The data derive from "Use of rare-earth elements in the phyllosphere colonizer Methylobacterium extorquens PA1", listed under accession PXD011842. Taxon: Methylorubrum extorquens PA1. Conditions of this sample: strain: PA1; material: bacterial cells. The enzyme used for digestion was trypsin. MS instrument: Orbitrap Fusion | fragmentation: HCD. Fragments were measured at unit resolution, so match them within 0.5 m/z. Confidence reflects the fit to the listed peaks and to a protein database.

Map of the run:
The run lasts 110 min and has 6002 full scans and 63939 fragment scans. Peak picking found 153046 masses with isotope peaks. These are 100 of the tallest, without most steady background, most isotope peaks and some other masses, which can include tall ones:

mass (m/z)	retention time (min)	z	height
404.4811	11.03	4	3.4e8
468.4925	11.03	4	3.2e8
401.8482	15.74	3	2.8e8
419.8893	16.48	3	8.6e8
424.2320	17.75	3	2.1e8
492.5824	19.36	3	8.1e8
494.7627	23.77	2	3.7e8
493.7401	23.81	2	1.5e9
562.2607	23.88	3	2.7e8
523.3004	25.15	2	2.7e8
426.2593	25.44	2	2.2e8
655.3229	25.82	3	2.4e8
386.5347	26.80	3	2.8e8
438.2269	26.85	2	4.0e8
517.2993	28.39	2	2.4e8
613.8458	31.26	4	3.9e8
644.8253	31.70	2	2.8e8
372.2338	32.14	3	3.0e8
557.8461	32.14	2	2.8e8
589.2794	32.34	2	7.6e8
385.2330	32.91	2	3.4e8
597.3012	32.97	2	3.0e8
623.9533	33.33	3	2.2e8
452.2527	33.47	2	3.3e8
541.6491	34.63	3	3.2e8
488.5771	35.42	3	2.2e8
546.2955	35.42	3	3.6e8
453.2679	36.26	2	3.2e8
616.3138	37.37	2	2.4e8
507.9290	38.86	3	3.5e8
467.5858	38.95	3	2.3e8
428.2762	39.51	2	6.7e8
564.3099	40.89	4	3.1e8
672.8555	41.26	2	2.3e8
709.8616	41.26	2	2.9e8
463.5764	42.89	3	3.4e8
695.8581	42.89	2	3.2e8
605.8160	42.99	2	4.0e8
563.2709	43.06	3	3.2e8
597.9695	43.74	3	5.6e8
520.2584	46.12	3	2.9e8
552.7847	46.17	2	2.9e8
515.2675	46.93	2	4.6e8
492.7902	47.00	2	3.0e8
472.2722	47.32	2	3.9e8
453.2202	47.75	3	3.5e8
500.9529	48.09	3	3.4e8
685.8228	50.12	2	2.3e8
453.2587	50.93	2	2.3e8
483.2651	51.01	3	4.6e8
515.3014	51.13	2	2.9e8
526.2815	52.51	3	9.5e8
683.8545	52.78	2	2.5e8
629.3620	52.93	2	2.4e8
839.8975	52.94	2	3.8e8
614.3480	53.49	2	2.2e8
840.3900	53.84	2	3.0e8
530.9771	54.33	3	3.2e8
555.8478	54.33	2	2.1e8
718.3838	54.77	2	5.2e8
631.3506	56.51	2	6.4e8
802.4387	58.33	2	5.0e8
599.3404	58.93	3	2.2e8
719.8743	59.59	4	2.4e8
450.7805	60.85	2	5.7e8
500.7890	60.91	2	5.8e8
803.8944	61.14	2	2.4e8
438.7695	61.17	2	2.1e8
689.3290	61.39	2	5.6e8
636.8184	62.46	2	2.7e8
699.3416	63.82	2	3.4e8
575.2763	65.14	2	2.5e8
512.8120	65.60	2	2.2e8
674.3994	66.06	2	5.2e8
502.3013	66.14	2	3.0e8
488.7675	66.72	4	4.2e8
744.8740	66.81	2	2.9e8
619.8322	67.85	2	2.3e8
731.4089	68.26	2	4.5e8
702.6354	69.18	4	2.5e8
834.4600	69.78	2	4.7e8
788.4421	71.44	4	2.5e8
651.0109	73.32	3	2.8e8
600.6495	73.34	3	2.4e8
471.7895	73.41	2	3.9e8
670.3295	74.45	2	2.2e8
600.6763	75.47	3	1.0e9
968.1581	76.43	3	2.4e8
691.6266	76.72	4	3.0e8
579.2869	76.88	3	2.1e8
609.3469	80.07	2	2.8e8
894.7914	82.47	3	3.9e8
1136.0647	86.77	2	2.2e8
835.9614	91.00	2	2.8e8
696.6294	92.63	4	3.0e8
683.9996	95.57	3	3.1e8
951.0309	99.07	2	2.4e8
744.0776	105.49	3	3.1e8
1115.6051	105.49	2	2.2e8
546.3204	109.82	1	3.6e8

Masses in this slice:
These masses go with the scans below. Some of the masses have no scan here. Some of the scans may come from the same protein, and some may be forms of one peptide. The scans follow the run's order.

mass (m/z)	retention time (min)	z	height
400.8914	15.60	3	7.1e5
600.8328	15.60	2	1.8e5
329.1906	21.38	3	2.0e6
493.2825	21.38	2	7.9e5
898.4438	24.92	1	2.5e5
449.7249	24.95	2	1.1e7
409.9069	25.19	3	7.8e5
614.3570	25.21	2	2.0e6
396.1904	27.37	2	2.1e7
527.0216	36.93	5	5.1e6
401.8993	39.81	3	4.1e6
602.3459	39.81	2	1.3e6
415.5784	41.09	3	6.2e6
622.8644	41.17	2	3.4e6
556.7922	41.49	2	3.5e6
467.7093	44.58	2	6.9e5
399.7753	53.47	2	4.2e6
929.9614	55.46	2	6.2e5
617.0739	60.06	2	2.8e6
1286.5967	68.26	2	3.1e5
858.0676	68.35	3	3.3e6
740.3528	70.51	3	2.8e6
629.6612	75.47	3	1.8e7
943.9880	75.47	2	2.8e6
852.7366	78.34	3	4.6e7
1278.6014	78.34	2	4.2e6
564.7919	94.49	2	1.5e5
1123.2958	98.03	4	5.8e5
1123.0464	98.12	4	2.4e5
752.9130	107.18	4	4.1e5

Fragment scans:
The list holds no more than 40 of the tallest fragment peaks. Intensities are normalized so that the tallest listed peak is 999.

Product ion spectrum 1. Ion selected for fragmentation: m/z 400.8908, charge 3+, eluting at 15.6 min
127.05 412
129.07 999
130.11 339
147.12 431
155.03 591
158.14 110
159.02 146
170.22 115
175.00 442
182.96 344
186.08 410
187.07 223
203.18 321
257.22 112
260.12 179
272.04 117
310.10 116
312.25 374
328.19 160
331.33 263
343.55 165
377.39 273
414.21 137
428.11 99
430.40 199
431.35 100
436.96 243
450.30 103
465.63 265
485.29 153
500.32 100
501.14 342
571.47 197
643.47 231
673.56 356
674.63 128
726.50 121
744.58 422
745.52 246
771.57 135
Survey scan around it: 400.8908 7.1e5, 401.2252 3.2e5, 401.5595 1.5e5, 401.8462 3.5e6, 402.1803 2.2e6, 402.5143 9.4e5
What each peak is: 147.12 [y1 +K], 260.12 [y2 +I], 331.33 [y3 +A], 430.40 [y4 +V], 673.56 [y7 +GGE], 744.58 [y8 +A], 436.96 [y9++ +K], 465.63 [y10++ +G], 501.14 [y11++ +A], 272.04 [b3 +EAA], 771.57 [b9], 129.07 [y1-H2O], 377.39 [b9-H2O++], 674.63 [y7 13C], 745.52 [y8 13C]
Candidates, best first:
  EAAGKAGGEVAIK, confident
Protein: Elongation factor Ts (tsf, A9W4G4, Methylorubrum extorquens)

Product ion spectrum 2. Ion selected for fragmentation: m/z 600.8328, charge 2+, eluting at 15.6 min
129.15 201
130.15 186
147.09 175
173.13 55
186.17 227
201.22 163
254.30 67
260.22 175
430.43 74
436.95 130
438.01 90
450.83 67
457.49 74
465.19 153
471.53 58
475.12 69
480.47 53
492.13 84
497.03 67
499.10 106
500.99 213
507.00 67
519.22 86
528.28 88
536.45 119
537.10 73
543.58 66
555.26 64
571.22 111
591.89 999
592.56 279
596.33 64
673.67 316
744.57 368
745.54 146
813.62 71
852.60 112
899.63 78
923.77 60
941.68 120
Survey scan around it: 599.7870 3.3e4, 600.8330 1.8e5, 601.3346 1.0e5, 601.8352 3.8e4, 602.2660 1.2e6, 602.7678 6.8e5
Same neutral mass as scan 1, in a different charge state and at about the same time. Shared peaks include that scan's y1, y2, y4, y7, y8, y9++ and y11++.
What each peak is: 147.09 [y1 +K], 260.22 [y2 +I], 430.43 [y4 +VA], 673.67 [y7 +GGE], 744.57 [y8 +A], 436.95 [y9++ +K], 500.99 [y11++ +AG], 536.45 [y12++ +A], 201.22 [b2 +EA], 457.49 [b5 +AGK], 528.28 [b6 +A], 941.68 [b11], 471.53 [b11++], 129.15 [y1-H2O], 492.13 [y11-H2O++], 254.30 [b3-H2O], 852.60 [b10-H2O], 923.77 [b11-H2O], 173.13 [a2], 591.89 [prec-H2O++], 745.54 [y8 13C]
Candidates, best first:
  EAAGKAGGEVAIK, confident
Protein: Elongation factor Ts (tsf, A9W4G4, Methylorubrum extorquens)

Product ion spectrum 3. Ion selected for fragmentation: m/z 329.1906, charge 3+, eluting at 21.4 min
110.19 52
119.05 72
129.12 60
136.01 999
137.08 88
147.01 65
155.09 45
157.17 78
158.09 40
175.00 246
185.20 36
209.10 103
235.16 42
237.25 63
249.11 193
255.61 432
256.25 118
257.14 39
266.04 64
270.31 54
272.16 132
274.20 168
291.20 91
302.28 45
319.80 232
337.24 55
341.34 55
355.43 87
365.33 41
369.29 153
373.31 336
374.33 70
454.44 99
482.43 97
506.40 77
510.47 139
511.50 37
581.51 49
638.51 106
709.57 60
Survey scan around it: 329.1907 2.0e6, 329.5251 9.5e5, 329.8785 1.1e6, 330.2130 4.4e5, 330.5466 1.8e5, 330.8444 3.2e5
What each peak is: 175.00 [y1 +R], 274.20 [y2 +V], 373.31 [y3 +V], 510.47 [y4 +H], 255.61 [y4++], 581.51 [y5 +A], 291.20 [y5++], 638.51 [y6 +G], 319.80 [y6++], 709.57 [y7 +A], 355.43 [y7++], 157.17 [y1-H2O], 249.11 [a2], 110.19 [imm H], 136.01 [imm Y], 374.33 [y3 13C], 511.50 [y4 13C]
Candidates, best first:
  YLAGAHVVR, confident
Protein: NADP oxidoreductase (BK022_13760, A0A1S1P4N8, Methylorubrum extorquens)

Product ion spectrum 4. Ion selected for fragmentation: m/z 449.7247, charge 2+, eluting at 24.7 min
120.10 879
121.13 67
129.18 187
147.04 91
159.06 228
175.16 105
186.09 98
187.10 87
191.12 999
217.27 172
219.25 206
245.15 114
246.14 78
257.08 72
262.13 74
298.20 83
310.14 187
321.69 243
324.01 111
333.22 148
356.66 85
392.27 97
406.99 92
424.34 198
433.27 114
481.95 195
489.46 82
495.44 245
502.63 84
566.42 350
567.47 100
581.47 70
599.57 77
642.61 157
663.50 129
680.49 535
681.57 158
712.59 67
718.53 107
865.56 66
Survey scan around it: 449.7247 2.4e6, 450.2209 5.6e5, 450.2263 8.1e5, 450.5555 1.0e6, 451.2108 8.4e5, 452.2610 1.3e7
What each peak is: 310.14 [y2 +YK], 424.34 [y3 +N], 495.44 [y4 +A], 566.42 [y5 +A], 680.49 [y6 +N], 219.25 [b2 +AF], 333.22 [b3 +N], 129.18 [y1-H2O], 191.12 [a2], 120.10 [imm F], 567.47 [y5 13C], 681.57 [y6 13C]
Candidates, best first:
  AFNAANYK, confident
Protein: NADP oxidoreductase (BK022_13760, A0A1S1P4N8, Methylorubrum extorquens)

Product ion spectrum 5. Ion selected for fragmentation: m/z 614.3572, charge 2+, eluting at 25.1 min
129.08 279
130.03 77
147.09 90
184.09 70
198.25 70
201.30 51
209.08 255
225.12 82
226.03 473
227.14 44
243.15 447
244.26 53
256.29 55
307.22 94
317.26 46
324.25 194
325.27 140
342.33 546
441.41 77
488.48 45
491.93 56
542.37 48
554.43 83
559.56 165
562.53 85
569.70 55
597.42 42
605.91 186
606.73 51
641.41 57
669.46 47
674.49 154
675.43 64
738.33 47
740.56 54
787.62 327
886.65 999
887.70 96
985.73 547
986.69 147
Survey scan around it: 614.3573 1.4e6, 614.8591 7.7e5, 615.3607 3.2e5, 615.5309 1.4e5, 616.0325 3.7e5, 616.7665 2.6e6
What each peak is: 147.09 [y1 +K], 317.26 [y3 +AV], 488.48 [y5 +GN], 559.56 [y6 +A], 674.49 [y7 +D], 787.62 [y8 +I], 886.65 [y9 +V], 985.73 [y10 +V], 243.15 [b2 +NK], 342.33 [b3 +V], 441.41 [b4 +V], 554.43 [b5 +I], 669.46 [b6 +D], 740.56 [b7 +A], 491.93 [b10++ +GNA], 542.37 [y6-NH3], 225.12 [b2-H2O], 324.25 [b3-H2O], 675.43 [y7 13C], 887.70 [y9 13C], 986.69 [y10 13C]
Candidates, best first:
  NKVVIDAGNAVK, confident
Protein: NADP oxidoreductase (BK022_13760, A0A1S1P4N8, Methylorubrum extorquens)

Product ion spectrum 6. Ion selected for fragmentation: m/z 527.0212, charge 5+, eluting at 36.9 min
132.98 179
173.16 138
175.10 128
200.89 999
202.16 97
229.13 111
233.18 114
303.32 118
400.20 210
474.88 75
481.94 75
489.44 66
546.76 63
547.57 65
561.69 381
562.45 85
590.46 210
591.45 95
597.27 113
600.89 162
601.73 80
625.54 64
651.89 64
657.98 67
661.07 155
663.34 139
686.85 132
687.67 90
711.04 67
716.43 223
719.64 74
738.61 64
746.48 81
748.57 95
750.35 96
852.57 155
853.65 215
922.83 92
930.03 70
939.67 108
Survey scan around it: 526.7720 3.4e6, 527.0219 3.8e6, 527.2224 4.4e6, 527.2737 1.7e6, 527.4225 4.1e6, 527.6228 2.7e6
What each peak is: none
Candidates, best first: no reliable match

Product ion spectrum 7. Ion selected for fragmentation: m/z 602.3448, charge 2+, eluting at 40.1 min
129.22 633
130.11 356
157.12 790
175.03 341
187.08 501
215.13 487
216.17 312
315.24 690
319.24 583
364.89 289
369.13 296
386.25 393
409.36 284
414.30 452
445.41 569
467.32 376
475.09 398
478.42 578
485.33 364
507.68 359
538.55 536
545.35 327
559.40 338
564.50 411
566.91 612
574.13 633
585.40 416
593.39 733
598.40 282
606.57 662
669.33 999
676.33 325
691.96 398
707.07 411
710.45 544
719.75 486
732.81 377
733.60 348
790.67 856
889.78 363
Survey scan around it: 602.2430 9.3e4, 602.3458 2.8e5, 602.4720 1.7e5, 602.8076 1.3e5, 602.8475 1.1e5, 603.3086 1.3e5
What each peak is: 478.42 [y4], 606.57 [y5 +K], 719.75 [y6 +I], 790.67 [y7 +A], 889.78 [y8 +V], 445.41 [y8++], 538.55 [y10++ +GE], 566.91 [y11++ +G], 129.22 [b2 +AG], 315.24 [b4 +GE], 414.30 [b5 +V], 485.33 [b6 +A], 598.40 [b7 +I], 467.32 [b6-H2O], 593.39 [prec-H2O++]
Candidates, best first:
  AGGEVAIKGFVR, confident
Protein: Elongation factor Ts (tsf, A9W4G4, Methylorubrum extorquens)

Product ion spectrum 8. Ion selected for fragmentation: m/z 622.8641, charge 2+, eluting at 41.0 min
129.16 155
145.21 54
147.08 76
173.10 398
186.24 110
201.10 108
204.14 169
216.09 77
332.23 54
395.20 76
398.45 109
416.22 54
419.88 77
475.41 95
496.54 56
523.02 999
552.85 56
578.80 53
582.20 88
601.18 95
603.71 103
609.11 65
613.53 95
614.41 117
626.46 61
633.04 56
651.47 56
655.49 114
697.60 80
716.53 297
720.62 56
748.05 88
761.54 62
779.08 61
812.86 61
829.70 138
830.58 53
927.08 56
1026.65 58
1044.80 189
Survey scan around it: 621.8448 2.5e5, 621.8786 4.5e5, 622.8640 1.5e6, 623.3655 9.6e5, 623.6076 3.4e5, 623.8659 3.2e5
What each peak is: 147.08 [y1 +K], 204.14 [y2 +G], 475.41 [y5 +EAA], 603.71 [y6 +K], 716.53 [y7 +L], 829.70 [y8 +I], 1044.80 [y10 +SQ], 523.02 [y10++], 201.10 [b2 +TV], 416.22 [b4 +SQ], 129.16 [y1-H2O], 186.24 [y2-H2O], 1026.65 [y10-H2O], 398.45 [b4-H2O], 173.10 [a2], 830.58 [y8 13C]
Candidates, best first:
  TVSQILKEAAGK, confident
Protein: Elongation factor Ts (tsf, A9W4G4, Methylorubrum extorquens)

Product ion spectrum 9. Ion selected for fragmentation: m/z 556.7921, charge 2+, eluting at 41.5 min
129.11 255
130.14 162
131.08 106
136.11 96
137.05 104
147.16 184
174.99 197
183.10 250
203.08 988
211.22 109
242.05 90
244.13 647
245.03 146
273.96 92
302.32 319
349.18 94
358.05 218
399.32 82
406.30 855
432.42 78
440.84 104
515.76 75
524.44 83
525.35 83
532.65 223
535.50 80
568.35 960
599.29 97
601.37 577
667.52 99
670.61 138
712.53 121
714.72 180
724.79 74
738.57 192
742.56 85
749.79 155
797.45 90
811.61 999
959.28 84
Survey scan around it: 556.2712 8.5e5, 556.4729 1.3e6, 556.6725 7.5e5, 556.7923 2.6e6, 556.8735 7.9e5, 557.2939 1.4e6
What each peak is: 147.16 [y1 +K], 244.13 [y2 +P], 601.37 [y6], 358.05 [y7++ +I], 811.61 [y8 +P], 406.30 [y8++], 203.08 [b2 +MA], 302.32 [b3 +V], 399.32 [b4 +P], 129.11 [y1-H2O], 174.99 [a2]
Candidates, best first:
  MAVPIAGNDPK, confident
Protein: NADP oxidoreductase (BK022_13760, A0A1S1P4N8, Methylorubrum extorquens)

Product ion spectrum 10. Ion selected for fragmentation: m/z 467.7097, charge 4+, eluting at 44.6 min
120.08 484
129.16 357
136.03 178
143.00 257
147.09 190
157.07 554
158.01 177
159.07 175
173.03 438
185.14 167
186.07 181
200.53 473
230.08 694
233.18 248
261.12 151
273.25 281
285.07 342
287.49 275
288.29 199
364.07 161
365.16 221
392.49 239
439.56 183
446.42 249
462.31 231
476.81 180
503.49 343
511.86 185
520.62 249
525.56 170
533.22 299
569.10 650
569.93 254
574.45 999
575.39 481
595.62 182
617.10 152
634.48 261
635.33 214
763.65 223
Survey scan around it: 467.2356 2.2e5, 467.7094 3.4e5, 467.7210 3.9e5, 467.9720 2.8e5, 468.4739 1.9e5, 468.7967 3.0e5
What each peak is: none
Candidates, best first: no peptide assigned

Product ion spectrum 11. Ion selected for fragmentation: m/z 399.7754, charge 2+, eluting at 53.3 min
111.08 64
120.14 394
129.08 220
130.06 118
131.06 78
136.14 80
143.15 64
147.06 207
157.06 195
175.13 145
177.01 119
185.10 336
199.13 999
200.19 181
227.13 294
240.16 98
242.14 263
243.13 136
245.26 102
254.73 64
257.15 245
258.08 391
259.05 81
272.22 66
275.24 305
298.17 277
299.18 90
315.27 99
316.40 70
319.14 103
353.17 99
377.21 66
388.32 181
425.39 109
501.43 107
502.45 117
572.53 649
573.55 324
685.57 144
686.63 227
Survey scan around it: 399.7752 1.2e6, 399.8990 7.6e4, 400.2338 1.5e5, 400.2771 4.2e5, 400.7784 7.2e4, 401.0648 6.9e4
What each peak is: 147.06 [y1 +K], 275.24 [y2 +Q], 388.32 [y3 +L], 501.43 [y4 +L], 572.53 [y5 +A], 685.57 [y6 +L], 227.13 [b2 +IL], 298.17 [b3 +A], 129.08 [y1-H2O], 257.15 [y2-H2O], 199.13 [a2], 573.55 [y5 13C]
Candidates, best first:
  ILALLQK, confident
Protein: Glutamyl-tRNA amidotransferase (BK022_14380, A0A1S1P4J9, Methylorubrum extorquens)

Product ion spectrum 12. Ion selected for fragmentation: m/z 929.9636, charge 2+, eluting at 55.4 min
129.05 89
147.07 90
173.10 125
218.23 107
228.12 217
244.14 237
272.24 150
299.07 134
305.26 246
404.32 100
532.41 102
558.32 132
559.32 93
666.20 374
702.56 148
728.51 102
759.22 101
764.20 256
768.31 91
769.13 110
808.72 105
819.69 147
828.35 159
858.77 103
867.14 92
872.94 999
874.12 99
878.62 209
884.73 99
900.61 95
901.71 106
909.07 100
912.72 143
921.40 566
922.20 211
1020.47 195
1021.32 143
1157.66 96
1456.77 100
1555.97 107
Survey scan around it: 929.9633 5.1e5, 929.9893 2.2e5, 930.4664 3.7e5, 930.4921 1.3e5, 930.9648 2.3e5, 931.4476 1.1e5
What each peak is: 147.07 [y1 +K], 218.23 [y2 +A], 305.26 [y3 +S], 404.32 [y4 +V], 532.41 [y6 +GA], 702.56 [y8 +GI], 666.20 [y13++], 759.22 [y15++ +AD], 808.72 [y16++ +V], 872.94 [y18++ +GA], 173.10 [b2 +DG], 244.14 [b3 +A], 1157.66 [b11], 728.51 [b15++], 921.40 [prec-H2O++]
Candidates, best first:
  DGAVADEVERDGIGAVSAK, confident
Protein: NADP oxidoreductase (BK022_13760, A0A1S1P4N8, Methylorubrum extorquens)

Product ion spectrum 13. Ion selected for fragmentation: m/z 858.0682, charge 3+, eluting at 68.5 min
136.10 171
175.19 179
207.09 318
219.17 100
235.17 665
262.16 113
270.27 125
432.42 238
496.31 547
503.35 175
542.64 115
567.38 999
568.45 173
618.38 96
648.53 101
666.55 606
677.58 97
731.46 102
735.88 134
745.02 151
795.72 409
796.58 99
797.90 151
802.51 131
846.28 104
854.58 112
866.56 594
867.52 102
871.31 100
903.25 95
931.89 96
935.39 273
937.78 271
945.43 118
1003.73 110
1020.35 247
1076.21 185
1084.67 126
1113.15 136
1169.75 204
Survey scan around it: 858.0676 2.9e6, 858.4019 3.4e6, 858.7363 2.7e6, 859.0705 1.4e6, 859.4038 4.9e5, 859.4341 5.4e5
What each peak is: 175.19 [y1 +R], 262.16 [y2 +S], 496.31 [y4 +SM[Oxidation]], 567.38 [y5 +A], 666.55 [y6 +V], 795.72 [y7 +E], 866.56 [y8 +A], 937.78 [y9 +A], 1084.67 [y10 +F], 677.58 [y13++ +GPD], 935.39 [y17++], 1020.35 [y19++ +GI], 1113.15 [y21++ +GE], 1169.75 [y22++ +L], 235.17 [b2 +YA], 745.02 [b14++], 1003.73 [b19++], 648.53 [y6-H2O], 207.09 [a2], 136.10 [imm Y], 568.45 [y5 13C], 796.58 [y7 13C], 867.52 [y8 13C]
Candidates, best first:
  YALGEGIEKEEGPDFAAEVASM[Oxidation]SR, confident
Protein: Elongation factor Ts (tsf, A9W4G4, Methylorubrum extorquens)

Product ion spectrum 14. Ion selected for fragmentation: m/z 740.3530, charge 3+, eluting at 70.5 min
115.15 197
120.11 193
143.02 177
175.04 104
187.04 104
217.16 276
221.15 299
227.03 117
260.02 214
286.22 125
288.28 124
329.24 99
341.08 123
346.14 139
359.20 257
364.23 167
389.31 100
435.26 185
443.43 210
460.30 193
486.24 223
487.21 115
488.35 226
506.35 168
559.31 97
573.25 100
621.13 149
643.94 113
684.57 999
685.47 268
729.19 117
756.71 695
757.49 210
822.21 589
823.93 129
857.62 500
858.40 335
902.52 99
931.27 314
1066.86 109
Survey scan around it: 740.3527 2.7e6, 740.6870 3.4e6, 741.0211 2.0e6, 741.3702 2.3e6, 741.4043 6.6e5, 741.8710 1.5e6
What each peak is: 260.02 [y2 +LK], 389.31 [y3 +E], 486.24 [y4 +P], 684.57 [y13++], 756.71 [y15++ +GS], 822.21 [y16++ +M], 857.62 [y17++ +A], 931.27 [y18++ +F], 621.13 [y18+++], 143.02 [b2 +AA], 359.20 [b4 +DT], 506.35 [b5 +F], 341.08 [b4-H2O], 559.31 [b6-H2O], 115.15 [a2], 120.11 [imm F]
Candidates, best first:
  AADTFAMGSPGFGHDLSAPELK, confident
Protein: NADP oxidoreductase (BK022_13760, A0A1S1P4N8, Methylorubrum extorquens)

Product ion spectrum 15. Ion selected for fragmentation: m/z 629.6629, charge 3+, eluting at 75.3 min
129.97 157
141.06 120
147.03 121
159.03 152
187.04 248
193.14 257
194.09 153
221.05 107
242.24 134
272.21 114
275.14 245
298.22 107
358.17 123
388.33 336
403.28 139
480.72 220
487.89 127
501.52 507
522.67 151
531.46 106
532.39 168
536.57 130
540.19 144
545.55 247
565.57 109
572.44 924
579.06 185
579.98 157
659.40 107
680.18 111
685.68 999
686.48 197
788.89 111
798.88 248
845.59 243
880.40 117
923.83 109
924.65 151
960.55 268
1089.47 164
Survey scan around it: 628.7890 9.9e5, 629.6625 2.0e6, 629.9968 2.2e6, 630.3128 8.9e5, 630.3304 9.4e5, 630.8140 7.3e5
Compared with scan 11, the neutral mass is about 1088.43 Da heavier. The peaks in common include scan 11's y1, y2, y3, y4, y5 and y6.
What each peak is: 147.03 [y1 +K], 275.14 [y2 +Q], 388.33 [y3 +L], 501.52 [y4 +L], 572.44 [y5 +A], 685.68 [y6 +L], 659.40 [b7], 845.59 [b9 +GE], 960.55 [b10 +D], 480.72 [b10++], 1089.47 [b11 +E], 545.55 [b11++], 159.03 [a2], 187.04 [b2 or b4++], 798.88 [y7 or b16-NH3++]
Candidates, best first:
  GEGKGETGEDEILALLQK, confident
Protein: Glutamyl-tRNA amidotransferase (BK022_14380, A0A1S1P4J9, Methylorubrum extorquens)

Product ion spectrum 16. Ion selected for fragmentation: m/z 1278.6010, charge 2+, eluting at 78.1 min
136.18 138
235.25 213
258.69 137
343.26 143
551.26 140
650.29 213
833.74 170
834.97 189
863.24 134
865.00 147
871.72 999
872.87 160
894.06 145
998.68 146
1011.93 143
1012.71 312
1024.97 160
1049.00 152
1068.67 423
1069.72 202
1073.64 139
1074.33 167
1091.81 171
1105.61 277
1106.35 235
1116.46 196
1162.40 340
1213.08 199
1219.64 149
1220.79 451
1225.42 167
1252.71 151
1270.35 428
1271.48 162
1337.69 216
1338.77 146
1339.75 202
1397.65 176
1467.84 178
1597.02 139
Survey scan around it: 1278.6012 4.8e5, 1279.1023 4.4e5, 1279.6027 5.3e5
Compared with scan 13, the neutral mass is about 16.00 Da lighter. Shared peaks include scan 13's b2. Moved by the same mass: scan 13's y5 to 551.26, y10 to 1068.67.
What each peak is: 551.26 [y5], 1068.67 [y10], 1337.69 [y13 +GPD], 235.25 [b2 +YA], 1219.64 [b11], 1073.64 [b10-NH3], 1069.72 [y10 13C], 1338.77 [y13 13C]
Candidates, best first:
  YALGEGIEKEEGPDFAAEVASMSR, fairly confident
Protein: Elongation factor Ts (tsf, A9W4G4, Methylorubrum extorquens)

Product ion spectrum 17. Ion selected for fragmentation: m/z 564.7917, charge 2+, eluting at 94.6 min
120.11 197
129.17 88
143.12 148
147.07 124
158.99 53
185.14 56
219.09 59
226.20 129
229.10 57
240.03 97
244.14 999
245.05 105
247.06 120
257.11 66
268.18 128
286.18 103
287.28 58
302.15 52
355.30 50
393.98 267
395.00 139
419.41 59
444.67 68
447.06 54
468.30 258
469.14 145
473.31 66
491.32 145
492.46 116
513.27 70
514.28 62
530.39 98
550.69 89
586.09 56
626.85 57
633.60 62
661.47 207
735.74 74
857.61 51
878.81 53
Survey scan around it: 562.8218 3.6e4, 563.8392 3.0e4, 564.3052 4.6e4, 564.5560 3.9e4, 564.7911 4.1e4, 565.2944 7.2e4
Against scan 9, the neutral mass is about 16.00 Da heavier. Shared peaks include that scan's y1 and y2. Shifted by that mass: that scan's b2 to 219.09.
What each peak is: 147.07 [y1 +K], 244.14 [y2 +P], 473.31 [y4 +ND], 530.39 [y5 +G], 491.32 [y10++], 219.09 [b2 +M[Oxidation]A], 129.17 [y1-H2O], 226.20 [y2-H2O], 513.27 [y5-NH3], 120.11 [a1]
Candidates, best first:
  M[Oxidation]AVPIAGNDPK, confident
Protein: NADP oxidoreductase (BK022_13760, A0A1S1P4N8, Methylorubrum extorquens)

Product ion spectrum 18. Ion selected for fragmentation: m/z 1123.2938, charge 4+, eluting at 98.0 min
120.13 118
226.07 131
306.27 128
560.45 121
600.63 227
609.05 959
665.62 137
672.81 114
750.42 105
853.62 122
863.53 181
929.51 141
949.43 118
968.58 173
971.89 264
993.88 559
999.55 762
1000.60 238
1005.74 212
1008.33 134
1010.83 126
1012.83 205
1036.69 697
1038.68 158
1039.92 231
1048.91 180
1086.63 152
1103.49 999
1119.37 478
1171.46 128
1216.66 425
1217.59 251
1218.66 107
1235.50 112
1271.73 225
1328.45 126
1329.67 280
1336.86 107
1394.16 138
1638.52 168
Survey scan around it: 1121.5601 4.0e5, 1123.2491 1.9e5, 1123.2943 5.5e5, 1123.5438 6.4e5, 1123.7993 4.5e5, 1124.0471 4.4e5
What each peak is: 306.27 [y2 +MR], 750.42 [y6], 863.53 [y7 +L], 1119.37 [y9 +QQ], 560.45 [y9++], 1216.66 [y10 +P], 609.05 [y10++], 1329.67 [y11 +L], 665.62 [y11++], 672.81 [b13++], 971.89 [b27+++], 853.62 [y14++ or b24+++], 120.13 [imm F], 1217.59 [y10 13C]
Candidates, best first:
  QEAAGVYEQGGRPELAESERAEAEIIQTFLPQQLDEAEMR selected as M+1, doubtful
  Q[Deamidated]EAAGVYEQGGRPELAESERAEAEIIQTFLPQQLDEAEMR, doubtful
  QEAAGVYEQ[Deamidated]GGRPELAESERAEAEIIQTFLPQQLDEAEMR, doubtful
  QEAAGVYEQGGRPELAESERAEAEIIQ[Deamidated]TFLPQQLDEAEMR, doubtful
Protein: Glutamyl-tRNA amidotransferase (BK022_14380, A0A1S1P4J9, Methylorubrum extorquens), if the peptide is right

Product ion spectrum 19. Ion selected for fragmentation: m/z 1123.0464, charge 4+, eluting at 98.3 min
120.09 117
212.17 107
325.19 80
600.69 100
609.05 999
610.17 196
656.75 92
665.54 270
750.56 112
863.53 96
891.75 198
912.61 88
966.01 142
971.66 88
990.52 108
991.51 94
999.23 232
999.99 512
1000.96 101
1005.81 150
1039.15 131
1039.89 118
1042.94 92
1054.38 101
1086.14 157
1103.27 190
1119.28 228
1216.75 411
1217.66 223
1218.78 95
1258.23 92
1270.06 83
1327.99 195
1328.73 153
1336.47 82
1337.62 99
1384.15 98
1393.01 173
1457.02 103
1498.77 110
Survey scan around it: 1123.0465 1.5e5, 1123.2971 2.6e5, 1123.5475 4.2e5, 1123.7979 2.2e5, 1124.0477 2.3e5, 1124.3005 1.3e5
What each peak is: 750.56 [y6], 863.53 [y7 +L], 1216.75 [y10 +PQQ], 609.05 [y10++], 665.54 [y11++ +L], 1336.47 [b25++], 1393.01 [b26++ +I], 1457.02 [b27++ +Q], 971.66 [b27+++], 1054.38 [b29+++ +TF], 120.09 [imm F], 1217.66 [y10 13C]
Candidates, best first:
  QEAAGVYEQGGRPELAESERAEAEIIQTFLPQQLDEAEMR, fairly confident
Protein: Glutamyl-tRNA amidotransferase (BK022_14380, A0A1S1P4J9, Methylorubrum extorquens)

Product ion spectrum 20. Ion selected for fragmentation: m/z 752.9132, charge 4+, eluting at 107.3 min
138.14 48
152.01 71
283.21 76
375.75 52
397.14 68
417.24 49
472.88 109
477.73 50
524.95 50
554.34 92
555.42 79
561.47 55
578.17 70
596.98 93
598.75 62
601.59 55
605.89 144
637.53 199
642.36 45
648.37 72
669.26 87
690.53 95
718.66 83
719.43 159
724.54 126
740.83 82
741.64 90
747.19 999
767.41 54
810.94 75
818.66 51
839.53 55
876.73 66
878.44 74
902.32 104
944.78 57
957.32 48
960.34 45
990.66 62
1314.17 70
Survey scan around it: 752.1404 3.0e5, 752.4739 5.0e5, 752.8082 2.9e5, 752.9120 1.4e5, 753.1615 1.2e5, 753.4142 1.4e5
What each peak is: none
Candidates, best first: no confident match

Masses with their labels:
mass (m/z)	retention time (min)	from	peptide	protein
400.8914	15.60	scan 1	EAAGKAGGEVAIK	tsf
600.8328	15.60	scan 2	EAAGKAGGEVAIK	tsf
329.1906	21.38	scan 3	YLAGAHVVR	NADP oxidoreductase (A0A1S1P4N8)
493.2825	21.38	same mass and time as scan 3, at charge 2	YLAGAHVVR	NADP oxidoreductase (A0A1S1P4N8)
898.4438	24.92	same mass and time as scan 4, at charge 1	AFNAANYK	NADP oxidoreductase (A0A1S1P4N8)
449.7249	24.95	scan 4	AFNAANYK	NADP oxidoreductase (A0A1S1P4N8)
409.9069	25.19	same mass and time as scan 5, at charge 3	NKVVIDAGNAVK	NADP oxidoreductase (A0A1S1P4N8)
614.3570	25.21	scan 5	NKVVIDAGNAVK	NADP oxidoreductase (A0A1S1P4N8)
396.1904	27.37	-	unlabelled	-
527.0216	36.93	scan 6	unlabelled	-
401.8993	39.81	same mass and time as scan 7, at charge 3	AGGEVAIKGFVR	tsf
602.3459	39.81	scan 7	AGGEVAIKGFVR	tsf
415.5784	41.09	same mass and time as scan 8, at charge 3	TVSQILKEAAGK	tsf
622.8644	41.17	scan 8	TVSQILKEAAGK	tsf
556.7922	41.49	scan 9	MAVPIAGNDPK	NADP oxidoreductase (A0A1S1P4N8)
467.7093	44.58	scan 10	unlabelled	-
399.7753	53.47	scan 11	ILALLQK	Glutamyl-tRNA amidotransferase (A0A1S1P4J9)
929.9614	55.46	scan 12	DGAVADEVERDGIGAVSAK	NADP oxidoreductase (A0A1S1P4N8)
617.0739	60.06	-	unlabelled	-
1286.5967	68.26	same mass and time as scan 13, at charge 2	YALGEGIEKEEGPDFAAEVASM[Oxidation]SR	tsf
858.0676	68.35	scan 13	YALGEGIEKEEGPDFAAEVASM[Oxidation]SR	tsf
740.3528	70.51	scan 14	AADTFAMGSPGFGHDLSAPELK	NADP oxidoreductase (A0A1S1P4N8)
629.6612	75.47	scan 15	GEGKGETGEDEILALLQK	Glutamyl-tRNA amidotransferase (A0A1S1P4J9)
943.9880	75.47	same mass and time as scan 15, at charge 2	GEGKGETGEDEILALLQK	Glutamyl-tRNA amidotransferase (A0A1S1P4J9)
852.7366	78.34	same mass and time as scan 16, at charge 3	YALGEGIEKEEGPDFAAEVASMSR	tsf
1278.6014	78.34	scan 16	YALGEGIEKEEGPDFAAEVASMSR	tsf
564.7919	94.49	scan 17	M[Oxidation]AVPIAGNDPK	NADP oxidoreductase (A0A1S1P4N8)
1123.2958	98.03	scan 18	QEAAGVYEQGGRPELAESERAEAEIIQTFLPQQLDEAEMR selected as M+1 (only a guess)	Glutamyl-tRNA amidotransferase (A0A1S1P4J9), if the peptide is right
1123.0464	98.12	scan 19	QEAAGVYEQGGRPELAESERAEAEIIQTFLPQQLDEAEMR	Glutamyl-tRNA amidotransferase (A0A1S1P4J9)
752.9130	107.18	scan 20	unlabelled	-

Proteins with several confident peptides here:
- Scans 1, 2, 7, 8, 13 and 16: 4 peptides of Elongation factor Ts (tsf, A9W4G4, Methylorubrum extorquens). These scans cover residues 259-306 of its 306 residues.
- Scans 3, 4, 5, 9, 12, 14 and 17: 6 peptides of NADP oxidoreductase (BK022_13760, A0A1S1P4N8, Methylorubrum extorquens). These scans cover residues 121-132, 135-170, 183-193 and 217-238 of its 245 residues.
- Scans 11, 15 and 19: 3 peptides of Glutamyl-tRNA amidotransferase (BK022_14380, A0A1S1P4J9, Methylorubrum extorquens). These scans cover residues 41-58 and 64-103 of its 152 residues. Scan 18 may belong here too.